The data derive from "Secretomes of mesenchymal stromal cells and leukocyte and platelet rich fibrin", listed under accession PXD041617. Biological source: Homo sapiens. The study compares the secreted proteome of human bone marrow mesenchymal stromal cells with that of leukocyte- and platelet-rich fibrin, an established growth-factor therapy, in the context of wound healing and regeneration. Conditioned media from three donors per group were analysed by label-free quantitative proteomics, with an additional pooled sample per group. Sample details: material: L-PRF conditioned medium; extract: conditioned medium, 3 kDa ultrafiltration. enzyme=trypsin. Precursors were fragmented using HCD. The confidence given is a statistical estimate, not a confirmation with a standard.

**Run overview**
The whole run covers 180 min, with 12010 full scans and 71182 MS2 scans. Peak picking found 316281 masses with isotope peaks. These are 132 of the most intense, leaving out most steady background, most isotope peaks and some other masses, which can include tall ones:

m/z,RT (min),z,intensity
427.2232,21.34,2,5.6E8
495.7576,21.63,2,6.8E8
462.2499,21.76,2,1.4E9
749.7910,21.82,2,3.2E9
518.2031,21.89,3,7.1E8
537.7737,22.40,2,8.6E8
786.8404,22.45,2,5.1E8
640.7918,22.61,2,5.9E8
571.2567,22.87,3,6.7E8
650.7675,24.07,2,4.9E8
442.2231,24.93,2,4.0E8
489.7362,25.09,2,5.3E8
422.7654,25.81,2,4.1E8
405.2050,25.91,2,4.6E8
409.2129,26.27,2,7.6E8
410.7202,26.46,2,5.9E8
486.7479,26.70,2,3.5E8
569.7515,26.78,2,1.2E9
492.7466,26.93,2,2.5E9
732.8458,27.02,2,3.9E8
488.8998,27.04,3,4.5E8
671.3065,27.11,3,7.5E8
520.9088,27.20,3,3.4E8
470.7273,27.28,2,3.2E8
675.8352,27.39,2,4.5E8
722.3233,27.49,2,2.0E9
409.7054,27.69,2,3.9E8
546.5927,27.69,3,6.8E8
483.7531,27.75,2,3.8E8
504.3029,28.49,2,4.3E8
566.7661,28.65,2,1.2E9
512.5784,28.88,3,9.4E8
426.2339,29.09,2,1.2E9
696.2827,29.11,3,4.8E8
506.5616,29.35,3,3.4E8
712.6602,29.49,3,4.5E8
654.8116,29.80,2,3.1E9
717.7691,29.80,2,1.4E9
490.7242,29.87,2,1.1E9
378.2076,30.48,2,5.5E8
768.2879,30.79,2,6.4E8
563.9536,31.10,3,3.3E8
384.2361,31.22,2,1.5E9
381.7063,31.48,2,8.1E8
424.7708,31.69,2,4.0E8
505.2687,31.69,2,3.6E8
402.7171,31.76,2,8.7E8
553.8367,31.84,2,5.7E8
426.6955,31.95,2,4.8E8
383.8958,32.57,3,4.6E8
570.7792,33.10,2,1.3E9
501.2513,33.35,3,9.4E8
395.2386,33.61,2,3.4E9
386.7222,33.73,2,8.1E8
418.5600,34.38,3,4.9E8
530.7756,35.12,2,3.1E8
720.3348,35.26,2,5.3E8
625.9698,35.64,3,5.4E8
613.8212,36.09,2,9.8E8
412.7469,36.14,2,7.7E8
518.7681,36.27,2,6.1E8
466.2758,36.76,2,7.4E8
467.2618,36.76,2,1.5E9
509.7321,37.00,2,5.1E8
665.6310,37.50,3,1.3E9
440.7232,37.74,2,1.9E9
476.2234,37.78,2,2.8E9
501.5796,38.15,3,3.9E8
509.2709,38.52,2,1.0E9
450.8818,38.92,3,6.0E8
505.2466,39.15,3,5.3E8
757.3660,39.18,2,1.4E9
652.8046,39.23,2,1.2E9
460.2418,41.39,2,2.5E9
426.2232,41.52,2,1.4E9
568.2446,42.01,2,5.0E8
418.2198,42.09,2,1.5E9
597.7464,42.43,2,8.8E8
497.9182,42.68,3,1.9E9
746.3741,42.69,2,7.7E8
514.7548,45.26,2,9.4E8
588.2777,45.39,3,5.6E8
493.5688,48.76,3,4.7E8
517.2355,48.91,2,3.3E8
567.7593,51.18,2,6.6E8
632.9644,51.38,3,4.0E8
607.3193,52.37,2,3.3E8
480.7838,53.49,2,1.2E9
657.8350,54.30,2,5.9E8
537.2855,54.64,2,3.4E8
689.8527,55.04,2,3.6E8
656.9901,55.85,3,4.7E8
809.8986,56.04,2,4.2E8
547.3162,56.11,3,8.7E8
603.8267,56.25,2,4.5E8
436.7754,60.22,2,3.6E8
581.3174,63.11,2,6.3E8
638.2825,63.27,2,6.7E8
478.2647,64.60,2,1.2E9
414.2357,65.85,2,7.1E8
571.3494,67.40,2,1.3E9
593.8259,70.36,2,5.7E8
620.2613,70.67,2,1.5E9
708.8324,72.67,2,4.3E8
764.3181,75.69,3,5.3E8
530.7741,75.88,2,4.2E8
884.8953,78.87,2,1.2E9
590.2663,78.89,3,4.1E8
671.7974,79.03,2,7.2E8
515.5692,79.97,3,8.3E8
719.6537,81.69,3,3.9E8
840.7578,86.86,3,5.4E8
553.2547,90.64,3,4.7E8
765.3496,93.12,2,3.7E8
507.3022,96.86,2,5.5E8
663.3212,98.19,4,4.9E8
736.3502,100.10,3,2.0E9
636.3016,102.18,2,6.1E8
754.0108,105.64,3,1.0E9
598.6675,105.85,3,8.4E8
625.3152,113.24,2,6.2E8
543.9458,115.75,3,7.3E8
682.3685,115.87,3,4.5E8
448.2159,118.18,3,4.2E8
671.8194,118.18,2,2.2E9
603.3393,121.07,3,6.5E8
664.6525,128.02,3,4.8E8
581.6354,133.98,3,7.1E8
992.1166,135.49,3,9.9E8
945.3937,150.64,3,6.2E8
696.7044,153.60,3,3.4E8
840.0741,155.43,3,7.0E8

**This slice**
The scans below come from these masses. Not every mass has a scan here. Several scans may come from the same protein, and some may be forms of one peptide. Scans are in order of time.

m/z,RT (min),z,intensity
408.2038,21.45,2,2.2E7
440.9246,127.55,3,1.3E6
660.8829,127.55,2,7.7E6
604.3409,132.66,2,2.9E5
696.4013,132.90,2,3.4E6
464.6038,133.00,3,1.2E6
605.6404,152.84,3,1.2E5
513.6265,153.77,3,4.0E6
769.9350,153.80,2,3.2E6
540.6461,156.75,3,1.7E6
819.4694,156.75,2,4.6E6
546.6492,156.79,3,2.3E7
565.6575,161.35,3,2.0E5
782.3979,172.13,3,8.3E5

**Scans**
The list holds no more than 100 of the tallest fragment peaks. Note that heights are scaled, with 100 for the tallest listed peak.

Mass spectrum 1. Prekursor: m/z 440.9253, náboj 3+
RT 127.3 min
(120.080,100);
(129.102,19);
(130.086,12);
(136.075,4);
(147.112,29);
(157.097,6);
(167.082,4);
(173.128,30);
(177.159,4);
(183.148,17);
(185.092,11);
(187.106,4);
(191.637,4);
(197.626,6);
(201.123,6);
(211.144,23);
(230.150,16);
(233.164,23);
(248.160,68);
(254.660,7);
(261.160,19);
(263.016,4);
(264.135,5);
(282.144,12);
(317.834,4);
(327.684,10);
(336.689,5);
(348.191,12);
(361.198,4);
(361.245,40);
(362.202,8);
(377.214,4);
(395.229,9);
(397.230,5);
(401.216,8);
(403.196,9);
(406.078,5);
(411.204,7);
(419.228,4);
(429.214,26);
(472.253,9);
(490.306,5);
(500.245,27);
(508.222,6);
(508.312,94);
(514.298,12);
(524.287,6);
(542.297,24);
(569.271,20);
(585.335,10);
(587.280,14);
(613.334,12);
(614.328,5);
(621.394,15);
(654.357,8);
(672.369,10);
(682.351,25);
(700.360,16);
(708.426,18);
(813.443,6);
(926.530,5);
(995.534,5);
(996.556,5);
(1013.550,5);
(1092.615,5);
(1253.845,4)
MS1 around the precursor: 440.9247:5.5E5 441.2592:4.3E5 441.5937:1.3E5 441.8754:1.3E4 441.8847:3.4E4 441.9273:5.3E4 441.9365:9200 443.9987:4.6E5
Labelled peaks: 147.112 y1 +K, 248.160 y2 +T, 361.245 y3 +L, 508.312 y4 +F, 254.660 y4²⁺, 621.394 y5 +I, 708.426 y6 +S, 926.530 y8 +FA, 1013.550 y9 +S, 211.144 b2 +IP, 395.229 b4 +PS, 542.297 b5 +F, 613.334 b6 +A, 700.360 b7 +S, 813.443 b8 +I, 129.102 y1-H2O, 130.086 y1-NH3, 230.150 y2-H2O, 490.306 y4-H2O, 1092.615 y10-H2O, 377.214 b4-H2O, 524.287 b5-H2O, 682.351 b7-H2O, 183.148 a2, 514.298 a5, 585.335 a6, 672.369 a7, 157.097 internal PS-CO, 167.082 internal PS-H2O, 173.128 internal SI-CO, 185.092 internal PS, 201.123 internal SI, 233.164 internal IF-CO, 261.160 internal IF, 264.135 internal PPS-H2O, 282.144 internal PPS, 348.191 internal SIF, 403.196 internal PSFA, 419.228 internal FASI, 429.214 internal PPSF, 500.245 internal PPSFA, 587.280 internal PPSFAS, 120.080 F immonium
Possible peptides:
  IPPSFASIFLTK, 99%
Protein: Immunoglobulin heavy constant mu (IGHM, P01871) (or a close relative)

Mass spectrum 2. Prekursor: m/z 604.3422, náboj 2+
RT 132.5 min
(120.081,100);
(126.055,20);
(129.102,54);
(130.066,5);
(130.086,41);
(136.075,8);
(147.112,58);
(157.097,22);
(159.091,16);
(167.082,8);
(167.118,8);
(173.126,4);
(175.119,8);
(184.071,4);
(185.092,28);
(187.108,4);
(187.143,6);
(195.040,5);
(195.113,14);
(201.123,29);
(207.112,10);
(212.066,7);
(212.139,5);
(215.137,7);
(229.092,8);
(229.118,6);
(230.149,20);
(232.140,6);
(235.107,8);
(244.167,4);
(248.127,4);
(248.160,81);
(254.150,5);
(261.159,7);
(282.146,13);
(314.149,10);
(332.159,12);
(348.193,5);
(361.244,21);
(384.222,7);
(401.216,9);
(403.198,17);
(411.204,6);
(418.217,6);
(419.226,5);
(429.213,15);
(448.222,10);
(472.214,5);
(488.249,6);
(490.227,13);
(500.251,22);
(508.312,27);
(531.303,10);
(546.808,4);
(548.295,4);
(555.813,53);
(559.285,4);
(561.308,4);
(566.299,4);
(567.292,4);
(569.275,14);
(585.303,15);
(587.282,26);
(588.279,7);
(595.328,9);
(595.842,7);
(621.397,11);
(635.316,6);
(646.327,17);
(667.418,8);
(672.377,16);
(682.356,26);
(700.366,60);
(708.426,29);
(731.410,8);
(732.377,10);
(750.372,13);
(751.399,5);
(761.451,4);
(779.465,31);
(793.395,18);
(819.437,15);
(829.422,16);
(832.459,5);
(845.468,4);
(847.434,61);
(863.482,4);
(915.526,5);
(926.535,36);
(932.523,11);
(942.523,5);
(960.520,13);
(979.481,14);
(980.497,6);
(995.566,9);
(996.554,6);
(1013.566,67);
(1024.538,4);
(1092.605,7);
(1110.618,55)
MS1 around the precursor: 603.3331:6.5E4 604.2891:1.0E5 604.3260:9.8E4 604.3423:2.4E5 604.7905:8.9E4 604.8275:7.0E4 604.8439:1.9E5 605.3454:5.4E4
Relative to scan 1, the neutral mass is about 113.08 Da lighter. The peaks in common include scan 1's y1, y2, y3, y4, y5, y6, y8 and y9. Moved by the same mass: scan 1's b4 to 282.146 (b3 here), b5 to 429.213 (b4 here), b6 to 500.251 (b5 here), b7 to 587.282 (b6 here), b8 to 700.366 (b7 here).
Labelled peaks: 147.112 y1 +K, 248.160 y2 +T, 361.244 y3 +L, 508.312 y4 +F, 621.397 y5 +I, 708.426 y6 +S, 779.465 y7 +A, 926.535 y8 +F, 1013.566 y9 +S, 1110.618 y10 +P, 555.813 y10²⁺, 195.113 b2 +PP, 282.146 b3 +S, 429.213 b4 +F, 500.251 b5 +A, 587.282 b6 +S, 700.366 b7 +I, 847.434 b8 +F, 960.520 b9 +L, 129.102 y1-H2O, 130.086 y1-NH3, 230.149 y2-H2O, 761.451 y7-H2O, 1092.605 y10-H2O, 546.808 y10-H2O²⁺, 411.204 b4-H2O, 569.275 b6-H2O, 682.356 b7-H2O, 829.422 b8-H2O, 167.118 a2, 254.150 a3, 401.216 a4, 559.285 a6, 819.437 a8, 932.523 a9, 157.097 internal PS-CO, 167.082 internal PS-H2O, 185.092 internal PS, 187.143 internal LT-CO, 201.123 internal SI, 207.112 internal SF-CO, 215.137 internal LT, 235.107 internal SF, 261.159 internal IF, 314.149 internal PSF-H2O, 332.159 internal PSF, 348.193 internal SIF, 403.198 internal PSFA, 419.226 internal FASI, 490.227 internal PSFAS, 120.081 F immonium
Possible peptides:
  PPSFASIFLTK, 99%
Protein: Immunoglobulin heavy constant mu (IGHM, P01871) (or a close relative)

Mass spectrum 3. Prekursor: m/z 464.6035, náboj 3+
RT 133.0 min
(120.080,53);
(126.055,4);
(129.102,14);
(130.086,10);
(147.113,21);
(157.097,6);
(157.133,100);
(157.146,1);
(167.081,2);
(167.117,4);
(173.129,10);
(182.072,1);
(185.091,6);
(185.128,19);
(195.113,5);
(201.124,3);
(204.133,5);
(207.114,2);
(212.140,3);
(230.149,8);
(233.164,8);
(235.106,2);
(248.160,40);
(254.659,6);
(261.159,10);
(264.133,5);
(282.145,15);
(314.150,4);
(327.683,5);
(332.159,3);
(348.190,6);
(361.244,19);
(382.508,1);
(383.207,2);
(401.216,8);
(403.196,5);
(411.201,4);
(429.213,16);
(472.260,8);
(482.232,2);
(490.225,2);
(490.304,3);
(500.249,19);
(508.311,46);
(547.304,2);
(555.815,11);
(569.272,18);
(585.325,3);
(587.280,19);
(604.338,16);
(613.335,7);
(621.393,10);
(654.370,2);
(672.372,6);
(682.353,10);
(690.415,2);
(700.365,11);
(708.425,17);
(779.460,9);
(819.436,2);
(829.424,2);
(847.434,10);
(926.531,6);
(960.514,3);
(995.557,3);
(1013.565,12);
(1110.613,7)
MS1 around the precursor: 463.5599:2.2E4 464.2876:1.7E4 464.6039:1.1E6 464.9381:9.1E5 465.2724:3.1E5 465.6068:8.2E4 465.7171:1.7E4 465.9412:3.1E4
Against scan 1, the neutral mass is about 71.03 Da heavier. Recurring here: that scan's y2, y3, y4, y4²⁺, y5, y6, y8 and y9. Shifted by that mass: scan 1's b5 to 613.335 (b6 here).
Labelled peaks: 147.113 y1 +K, 248.160 y2 +T, 361.244 y3 +L, 508.311 y4 +F, 254.659 y4²⁺, 621.393 y5 +I, 708.425 y6 +S, 779.460 y7 +A, 926.531 y8 +F, 1013.565 y9 +S, 1110.613 y10 +P, 555.815 y10²⁺, 604.338 y11²⁺ +P, 185.128 b2 +AI, 613.335 b6, 129.102 y1-H2O, 130.086 y1-NH3, 230.149 y2-H2O, 490.304 y4-H2O, 690.415 y6-H2O, 995.557 y9-H2O, 547.304 y10-NH3²⁺, 167.117 b2-H2O, 157.133 a2, 157.097 internal PS-CO, 167.081 internal PS-H2O, 173.129 internal SI-CO, 185.091 internal PS, 195.113 internal PP, 201.124 internal SI, 207.114 internal SF-CO, 233.164 internal IF-CO, 235.106 internal SF, 261.159 internal IF, 264.133 internal PPS-H2O, 282.145 internal PPS, 314.150 internal PSF-H2O, 332.159 internal PSF, 348.190 internal SIF, 403.196 internal PSFA, 429.213 internal PPSF, 490.225 internal PSFAS, 500.249 internal PPSFA, 587.280 internal PPSFAS, 120.080 F immonium
Possible peptides:
  AIPPSFASIFLTK, 99%
Protein: Immunoglobulin heavy constant mu (IGHM, P01871) (or a close relative)

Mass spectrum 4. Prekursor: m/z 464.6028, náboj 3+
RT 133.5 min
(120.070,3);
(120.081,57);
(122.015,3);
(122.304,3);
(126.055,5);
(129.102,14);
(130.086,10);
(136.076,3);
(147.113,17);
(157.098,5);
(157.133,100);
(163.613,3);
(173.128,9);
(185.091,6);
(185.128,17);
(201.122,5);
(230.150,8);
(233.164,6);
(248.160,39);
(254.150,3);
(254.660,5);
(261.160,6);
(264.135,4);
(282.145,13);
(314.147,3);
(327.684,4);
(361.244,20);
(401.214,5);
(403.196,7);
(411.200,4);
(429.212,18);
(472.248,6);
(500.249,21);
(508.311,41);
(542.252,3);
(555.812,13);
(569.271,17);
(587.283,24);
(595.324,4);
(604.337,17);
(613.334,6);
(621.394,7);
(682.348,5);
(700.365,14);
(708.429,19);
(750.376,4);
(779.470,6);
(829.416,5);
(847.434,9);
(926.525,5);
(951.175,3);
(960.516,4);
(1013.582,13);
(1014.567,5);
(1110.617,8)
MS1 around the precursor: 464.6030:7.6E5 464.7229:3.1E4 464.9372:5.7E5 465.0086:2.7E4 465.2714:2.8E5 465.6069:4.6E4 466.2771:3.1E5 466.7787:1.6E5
Same precursor as scan 3. Shared peaks include scan 3's y4²⁺, y5, y6, y7, y8, y10, y10²⁺ and y11²⁺.
Labelled peaks: 147.113 y1 +K, 248.160 y2 +T, 361.244 y3 +L, 508.311 y4 +F, 254.660 y4²⁺, 621.394 y5 +I, 708.429 y6 +S, 779.470 y7 +A, 926.525 y8 +F, 1110.617 y10 +PS, 555.812 y10²⁺, 604.337 y11²⁺ +P, 185.128 b2 +AI, 613.334 b6, 129.102 y1-H2O, 130.086 y1-NH3, 230.150 y2-H2O, 595.324 b6-H2O, 157.133 a2, 157.098 internal PS-CO, 173.128 internal SI-CO, 185.091 internal PS, 201.122 internal SI, 233.164 internal IF-CO, 261.160 internal IF, 264.135 internal PPS-H2O, 282.145 internal PPS, 403.196 internal PSFA, 429.212 internal PPSF, 500.249 internal PPSFA, 587.283 internal PPSFAS, 120.081 F immonium
Possible peptides:
  AIPPSFASIFLTK, 99%
Protein: Immunoglobulin heavy constant mu (IGHM, P01871) (or a close relative)

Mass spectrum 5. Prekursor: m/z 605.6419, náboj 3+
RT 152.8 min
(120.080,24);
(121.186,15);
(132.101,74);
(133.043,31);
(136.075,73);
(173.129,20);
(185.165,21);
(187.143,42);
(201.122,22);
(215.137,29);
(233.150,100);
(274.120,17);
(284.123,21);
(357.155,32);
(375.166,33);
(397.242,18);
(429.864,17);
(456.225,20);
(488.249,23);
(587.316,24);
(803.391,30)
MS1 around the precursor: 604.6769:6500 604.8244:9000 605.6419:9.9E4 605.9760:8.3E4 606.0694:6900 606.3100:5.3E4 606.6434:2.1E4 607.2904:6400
Labelled peaks: 132.101 y1 +I, 233.150 y2 +T, 215.137 b2 +LT, 375.166 b3 +C(cam), 488.249 b4 +L, 587.316 b5 +V, 803.391 b7 +TD, 357.155 b3-H2O, 187.143 a2, 173.129 internal VT-CO, 201.122 internal VT, 274.120 internal C(cam)L, 133.043 C(cam) immonium, 136.075 Y immonium
Possible peptides:
  LTC(cam)LVTDLTTYDSVTI, 90%
Protein: Immunoglobulin heavy constant mu (IGHM, P01871) (or a close relative)

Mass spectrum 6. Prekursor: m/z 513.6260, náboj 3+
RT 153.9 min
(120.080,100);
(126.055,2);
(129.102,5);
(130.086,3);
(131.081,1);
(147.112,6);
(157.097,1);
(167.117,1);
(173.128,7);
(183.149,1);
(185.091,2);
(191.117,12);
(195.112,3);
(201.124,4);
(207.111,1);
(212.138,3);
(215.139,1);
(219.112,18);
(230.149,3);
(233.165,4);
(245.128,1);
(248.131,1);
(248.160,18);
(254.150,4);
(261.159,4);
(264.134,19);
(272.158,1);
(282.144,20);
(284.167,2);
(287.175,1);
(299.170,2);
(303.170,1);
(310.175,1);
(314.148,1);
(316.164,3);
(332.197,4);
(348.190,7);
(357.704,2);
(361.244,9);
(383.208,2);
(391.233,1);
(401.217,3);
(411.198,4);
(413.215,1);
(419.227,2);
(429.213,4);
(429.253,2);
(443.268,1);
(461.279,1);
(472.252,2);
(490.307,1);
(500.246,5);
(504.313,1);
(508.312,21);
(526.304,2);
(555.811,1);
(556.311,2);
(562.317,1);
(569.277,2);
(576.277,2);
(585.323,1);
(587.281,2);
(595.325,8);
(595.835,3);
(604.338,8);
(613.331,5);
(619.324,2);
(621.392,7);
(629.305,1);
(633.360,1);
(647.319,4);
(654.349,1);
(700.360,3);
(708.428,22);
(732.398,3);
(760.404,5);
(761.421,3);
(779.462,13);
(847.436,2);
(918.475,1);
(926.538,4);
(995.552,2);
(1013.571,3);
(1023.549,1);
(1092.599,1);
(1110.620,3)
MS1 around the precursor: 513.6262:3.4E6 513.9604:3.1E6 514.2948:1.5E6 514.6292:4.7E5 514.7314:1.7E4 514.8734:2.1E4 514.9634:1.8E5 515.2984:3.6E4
Against scan 3, this peptide measures about 147.07 Da heavier. Recurring here: that scan's y5, y6, y7, y8, y9, y10, y10²⁺ and y11²⁺. Shifted by that mass: scan 3's b2 to 332.197 (b3 here), b6 to 760.404 (b7 here).
Labelled peaks: 147.112 y1 +K, 248.160 y2 +T, 361.244 y3 +L, 508.312 y4 +F, 621.392 y5 +I, 708.428 y6 +S, 779.462 y7 +A, 926.538 y8 +F, 1013.571 y9 +S, 1110.620 y10 +P, 555.811 y10²⁺, 604.338 y11²⁺ +P, 219.112 b2 +FA, 332.197 b3 +I, 429.253 b4 +P, 526.304 b5 +P, 613.331 b6 +S, 760.404 b7 +F, 918.475 b9 +AS, 129.102 y1-H2O, 130.086 y1-NH3, 230.149 y2-H2O, 490.307 y4-H2O, 995.552 y9-H2O, 1092.599 y10-H2O, 595.325 b6-H2O, 191.117 a2, 157.097 internal PS-CO, 167.117 internal PP-CO, 173.128 internal SI-CO, 185.091 internal PS, 195.112 internal PP, 201.124 internal SI, 215.139 internal LT, 233.165 internal IF-CO, 254.150 internal ASI-H2O, 261.159 internal IF, 264.134 internal PPS-H2O, 272.158 internal ASI, 282.144 internal PPS, 348.190 internal SIF, 419.227 internal FASI, 429.213 internal PPSF, 500.246 internal PPSFA, 587.281 internal PPSFAS, 120.080 F immonium
Possible peptides:
  FAIPPSFASIFLTK, 99%
Protein: Immunoglobulin heavy constant mu (IGHM, P01871) (or a close relative)

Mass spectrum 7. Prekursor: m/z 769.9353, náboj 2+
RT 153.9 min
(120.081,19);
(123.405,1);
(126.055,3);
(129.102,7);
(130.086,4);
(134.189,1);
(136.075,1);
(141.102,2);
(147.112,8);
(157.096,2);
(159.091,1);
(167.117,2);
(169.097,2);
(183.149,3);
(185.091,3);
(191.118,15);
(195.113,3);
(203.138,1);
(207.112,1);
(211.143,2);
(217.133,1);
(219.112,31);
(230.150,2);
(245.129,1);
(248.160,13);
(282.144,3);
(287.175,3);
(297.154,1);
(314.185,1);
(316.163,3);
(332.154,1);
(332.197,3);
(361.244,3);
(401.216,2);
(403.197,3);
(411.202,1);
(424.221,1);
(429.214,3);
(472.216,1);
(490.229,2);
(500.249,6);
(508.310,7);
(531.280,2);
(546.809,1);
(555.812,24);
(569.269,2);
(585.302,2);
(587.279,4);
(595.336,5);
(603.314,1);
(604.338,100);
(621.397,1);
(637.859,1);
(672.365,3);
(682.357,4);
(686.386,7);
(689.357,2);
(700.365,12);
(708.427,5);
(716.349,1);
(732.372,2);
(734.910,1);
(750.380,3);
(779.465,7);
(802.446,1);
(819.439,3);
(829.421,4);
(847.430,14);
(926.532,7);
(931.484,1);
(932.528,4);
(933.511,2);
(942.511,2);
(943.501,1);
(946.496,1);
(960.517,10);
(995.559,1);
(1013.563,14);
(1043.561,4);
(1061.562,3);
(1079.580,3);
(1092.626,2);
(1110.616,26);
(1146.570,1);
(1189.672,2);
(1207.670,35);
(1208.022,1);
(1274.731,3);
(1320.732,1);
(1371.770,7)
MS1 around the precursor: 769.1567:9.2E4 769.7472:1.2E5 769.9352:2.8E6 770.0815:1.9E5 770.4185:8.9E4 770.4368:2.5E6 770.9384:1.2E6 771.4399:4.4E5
The same neutral mass as scan 6, in a different charge state and at about the same time. Shared peaks include that scan's y5, y6, y7, y8, y9, y10, y10²⁺ and y11²⁺.
Labelled peaks: 147.112 y1 +K, 248.160 y2 +T, 361.244 y3 +L, 508.310 y4 +F, 621.397 y5 +I, 708.427 y6 +S, 779.465 y7 +A, 926.532 y8 +F, 1013.563 y9 +S, 1110.616 y10 +P, 555.812 y10²⁺, 1207.670 y11 +P, 604.338 y11²⁺, 219.112 b2 +FA, 332.197 b3 +I, 129.102 y1-H2O, 130.086 y1-NH3, 230.150 y2-H2O, 995.559 y9-H2O, 546.809 y10-H2O²⁺, 595.336 y11-H2O²⁺, 314.185 b3-H2O, 191.118 a2, 157.096 internal PS-CO, 167.117 internal PP-CO, 183.149 internal IP-CO, 185.091 internal PS, 195.113 internal PP, 211.143 internal IP, 282.144 internal PPS, 403.197 internal PSFA, 429.214 internal PPSF, 490.229 internal PSFAS, 500.249 internal PPSFA, 587.279 internal PPSFAS, 603.314 internal PSFASI, 120.081 F immonium
Possible peptides:
  FAIPPSFASIFLTK, 99%
Protein: Immunoglobulin heavy constant mu (IGHM, P01871) (or a close relative)

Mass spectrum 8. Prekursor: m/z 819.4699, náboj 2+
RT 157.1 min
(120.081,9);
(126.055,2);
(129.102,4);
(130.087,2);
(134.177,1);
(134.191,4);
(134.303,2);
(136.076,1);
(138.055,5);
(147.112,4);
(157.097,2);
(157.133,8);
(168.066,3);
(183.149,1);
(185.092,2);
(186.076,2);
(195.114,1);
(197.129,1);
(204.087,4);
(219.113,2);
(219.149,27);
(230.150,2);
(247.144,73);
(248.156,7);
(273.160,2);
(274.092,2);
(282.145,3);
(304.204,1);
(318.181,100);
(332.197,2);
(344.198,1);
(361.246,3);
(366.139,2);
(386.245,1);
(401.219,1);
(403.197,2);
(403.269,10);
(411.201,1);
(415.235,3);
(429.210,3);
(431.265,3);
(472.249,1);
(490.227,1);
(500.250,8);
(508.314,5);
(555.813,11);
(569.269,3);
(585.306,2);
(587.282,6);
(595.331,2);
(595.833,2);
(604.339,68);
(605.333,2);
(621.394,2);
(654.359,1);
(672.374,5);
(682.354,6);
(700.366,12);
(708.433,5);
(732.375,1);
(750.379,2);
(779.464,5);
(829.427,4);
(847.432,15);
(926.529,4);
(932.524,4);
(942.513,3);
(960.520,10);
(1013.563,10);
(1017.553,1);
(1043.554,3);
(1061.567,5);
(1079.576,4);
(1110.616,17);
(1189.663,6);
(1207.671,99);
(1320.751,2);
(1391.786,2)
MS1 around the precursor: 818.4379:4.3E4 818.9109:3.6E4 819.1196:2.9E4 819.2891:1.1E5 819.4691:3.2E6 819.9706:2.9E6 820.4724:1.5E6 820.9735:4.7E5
Relative to scan 6, the neutral mass is about 99.07 Da heavier. Shared peaks include that scan's y5, y6, y7, y8, y9, y10, y10²⁺ and y11²⁺. Moved by the same mass: scan 6's b2 to 318.181 (b3 here), b3 to 431.265 (b4 here), b9 to 1017.553 (b10 here).
Labelled peaks: 147.112 y1 +K, 248.156 y2 +T, 361.246 y3 +L, 508.314 y4 +F, 621.394 y5 +I, 708.433 y6 +S, 779.464 y7 +A, 926.529 y8 +F, 1013.563 y9 +S, 1110.616 y10 +P, 555.813 y10²⁺, 1207.671 y11 +P, 604.339 y11²⁺, 1320.751 y12 +I, 1391.786 y13 +A, 247.144 b2 +VF, 318.181 b3 +A, 431.265 b4 +I, 1017.553 b10, 129.102 y1-H2O, 130.087 y1-NH3, 230.150 y2-H2O, 1189.663 y11-H2O, 595.331 y11-H2O²⁺, 595.833 y11-NH3²⁺, 219.149 a2, 403.269 a4, 157.097 internal PS-CO, 185.092 internal PS, 195.114 internal PP, 219.113 internal FA, 282.145 internal PPS, 332.197 internal FAI, 403.197 internal PSFA, 429.210 internal PPSF, 490.227 internal PSFAS, 500.250 internal PPSFA, 587.282 internal PPSFAS, 120.081 F immonium
Possible peptides:
  VFAIPPSFASIFLTK, 99%
Protein: Immunoglobulin heavy constant mu (IGHM, P01871) (or a close relative)

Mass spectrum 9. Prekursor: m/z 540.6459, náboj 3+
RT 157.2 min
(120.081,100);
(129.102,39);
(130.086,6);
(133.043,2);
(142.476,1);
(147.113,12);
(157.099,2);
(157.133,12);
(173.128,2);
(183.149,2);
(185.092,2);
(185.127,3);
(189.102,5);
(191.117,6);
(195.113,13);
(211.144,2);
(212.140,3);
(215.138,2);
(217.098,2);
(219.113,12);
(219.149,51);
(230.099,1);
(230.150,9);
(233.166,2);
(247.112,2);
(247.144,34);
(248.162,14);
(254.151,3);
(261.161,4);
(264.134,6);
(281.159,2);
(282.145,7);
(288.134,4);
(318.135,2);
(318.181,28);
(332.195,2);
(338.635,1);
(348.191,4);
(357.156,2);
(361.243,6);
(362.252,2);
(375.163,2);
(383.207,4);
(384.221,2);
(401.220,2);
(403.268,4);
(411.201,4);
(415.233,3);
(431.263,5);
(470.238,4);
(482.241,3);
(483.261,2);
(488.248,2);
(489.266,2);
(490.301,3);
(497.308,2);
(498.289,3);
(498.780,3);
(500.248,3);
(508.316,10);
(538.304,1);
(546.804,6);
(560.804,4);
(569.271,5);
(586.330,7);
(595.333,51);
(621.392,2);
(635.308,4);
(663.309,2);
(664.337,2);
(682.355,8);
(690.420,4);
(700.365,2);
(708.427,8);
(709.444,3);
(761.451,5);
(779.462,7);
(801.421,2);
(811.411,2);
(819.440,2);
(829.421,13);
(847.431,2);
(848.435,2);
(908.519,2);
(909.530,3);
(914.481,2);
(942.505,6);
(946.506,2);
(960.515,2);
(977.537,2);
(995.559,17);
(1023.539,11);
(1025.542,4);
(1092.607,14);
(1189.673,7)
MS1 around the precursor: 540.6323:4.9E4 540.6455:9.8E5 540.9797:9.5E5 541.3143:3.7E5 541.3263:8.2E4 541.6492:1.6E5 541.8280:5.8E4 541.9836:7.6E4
Labelled peaks: no ion series assigned
Possible peptides: no peptide assigned

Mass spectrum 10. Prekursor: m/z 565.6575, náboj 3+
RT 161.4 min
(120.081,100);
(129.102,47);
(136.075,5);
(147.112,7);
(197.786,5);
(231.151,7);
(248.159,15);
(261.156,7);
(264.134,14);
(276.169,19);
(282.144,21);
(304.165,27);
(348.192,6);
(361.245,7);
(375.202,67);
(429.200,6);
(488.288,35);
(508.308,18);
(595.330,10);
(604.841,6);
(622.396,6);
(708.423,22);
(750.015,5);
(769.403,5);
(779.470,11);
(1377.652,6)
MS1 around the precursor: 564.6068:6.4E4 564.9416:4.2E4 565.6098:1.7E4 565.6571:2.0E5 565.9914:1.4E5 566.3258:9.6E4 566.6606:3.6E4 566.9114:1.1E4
Relative to scan 8, this peptide measures about 57.03 Da heavier. Shared peaks include scan 8's y1, y2, y3, y4, y6 and y7. Shifted by that mass: that scan's b2 to 304.165, b3 to 375.202, b4 to 488.288.
Labelled peaks: 147.112 y1 +K, 248.159 y2 +T, 361.245 y3 +L, 508.308 y4 +F, 708.423 y6 +SI, 779.470 y7 +A, 304.165 b2 +(cam)-VF, 375.202 b3 +A, 488.288 b4 +I, 595.330 y11-H2O²⁺, 129.102 a1, 276.169 a2, 264.134 internal PPS-H2O, 282.144 internal PPS, 348.192 internal SIF, 120.081 F immonium
Possible peptides:
  (cam)-VFAIPPSFASIFLTK, 75%
Protein: Immunoglobulin heavy constant mu (IGHM, P01871) (or a close relative), if the peptide is right

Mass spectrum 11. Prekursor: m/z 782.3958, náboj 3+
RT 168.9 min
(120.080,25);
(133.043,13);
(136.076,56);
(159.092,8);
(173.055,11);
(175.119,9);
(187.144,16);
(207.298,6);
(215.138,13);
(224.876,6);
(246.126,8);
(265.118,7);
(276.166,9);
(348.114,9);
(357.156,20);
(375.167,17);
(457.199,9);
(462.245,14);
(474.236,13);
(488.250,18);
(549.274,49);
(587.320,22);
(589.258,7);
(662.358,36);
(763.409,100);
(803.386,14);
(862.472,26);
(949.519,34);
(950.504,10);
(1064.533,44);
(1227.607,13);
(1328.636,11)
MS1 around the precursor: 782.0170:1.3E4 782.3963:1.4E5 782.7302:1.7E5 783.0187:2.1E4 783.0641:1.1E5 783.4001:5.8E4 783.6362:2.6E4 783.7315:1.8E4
Against scan 5, this peptide measures about 530.26 Da heavier. The peaks in common include scan 5's b2, b3, b4, b5 and b7. Moved by the same mass: that scan's y1 to 662.358 (y5 here), y2 to 763.409 (y6 here).
Labelled peaks: 175.119 y1 +R, 276.166 y2 +T, 462.245 y3 +W, 549.274 y4 +S, 662.358 y5 +I, 763.409 y6 +T, 862.472 y7 +V, 949.519 y8 +S, 1064.533 y9 +D, 1227.607 y10 +Y, 1328.636 y11 +T, 215.138 b2 +LT, 375.167 b3 +C(cam), 488.250 b4 +L, 587.320 b5 +V, 803.386 b7 +TD, 357.156 b3-H2O, 187.144 a2, 265.118 internal TY, 474.236 internal TC(cam)LV, 133.043 C(cam) immonium, 136.076 Y immonium, 159.092 W immonium
Possible peptides:
  LTC(cam)LVTDLTTYDSVTISWTR, 99%
Protein: Immunoglobulin heavy constant mu (IGHM, P01871) (or a close relative)

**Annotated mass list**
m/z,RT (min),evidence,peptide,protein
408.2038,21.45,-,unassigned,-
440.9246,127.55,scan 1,IPPSFASIFLTK,IGHM (or a close relative)
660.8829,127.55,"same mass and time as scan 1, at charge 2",IPPSFASIFLTK,IGHM (or a close relative)
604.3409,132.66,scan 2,PPSFASIFLTK,IGHM (or a close relative)
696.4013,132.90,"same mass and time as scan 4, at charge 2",AIPPSFASIFLTK,IGHM (or a close relative)
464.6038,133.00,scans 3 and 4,AIPPSFASIFLTK,IGHM (or a close relative)
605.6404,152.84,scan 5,LTC(cam)LVTDLTTYDSVTI,IGHM (or a close relative)
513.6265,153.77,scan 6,FAIPPSFASIFLTK,IGHM (or a close relative)
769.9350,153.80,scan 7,FAIPPSFASIFLTK,IGHM (or a close relative)
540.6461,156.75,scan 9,unassigned,-
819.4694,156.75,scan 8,VFAIPPSFASIFLTK,IGHM (or a close relative)
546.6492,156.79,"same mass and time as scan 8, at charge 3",VFAIPPSFASIFLTK,IGHM (or a close relative)
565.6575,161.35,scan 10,(cam)-VFAIPPSFASIFLTK (uncertain),"IGHM (or a close relative), if the peptide is right"
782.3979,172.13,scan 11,LTC(cam)LVTDLTTYDSVTISWTR,IGHM (or a close relative)

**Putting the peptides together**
- Scans 1, 2, 3, 4, 5, 6, 7, 8 and 11: 7 peptides of Immunoglobulin heavy constant mu (IGHM, P01871). These scans cover residues 224-238 and 242-261 of its 474 residues. Each could also come from a close relative. Scan 10 may belong here too.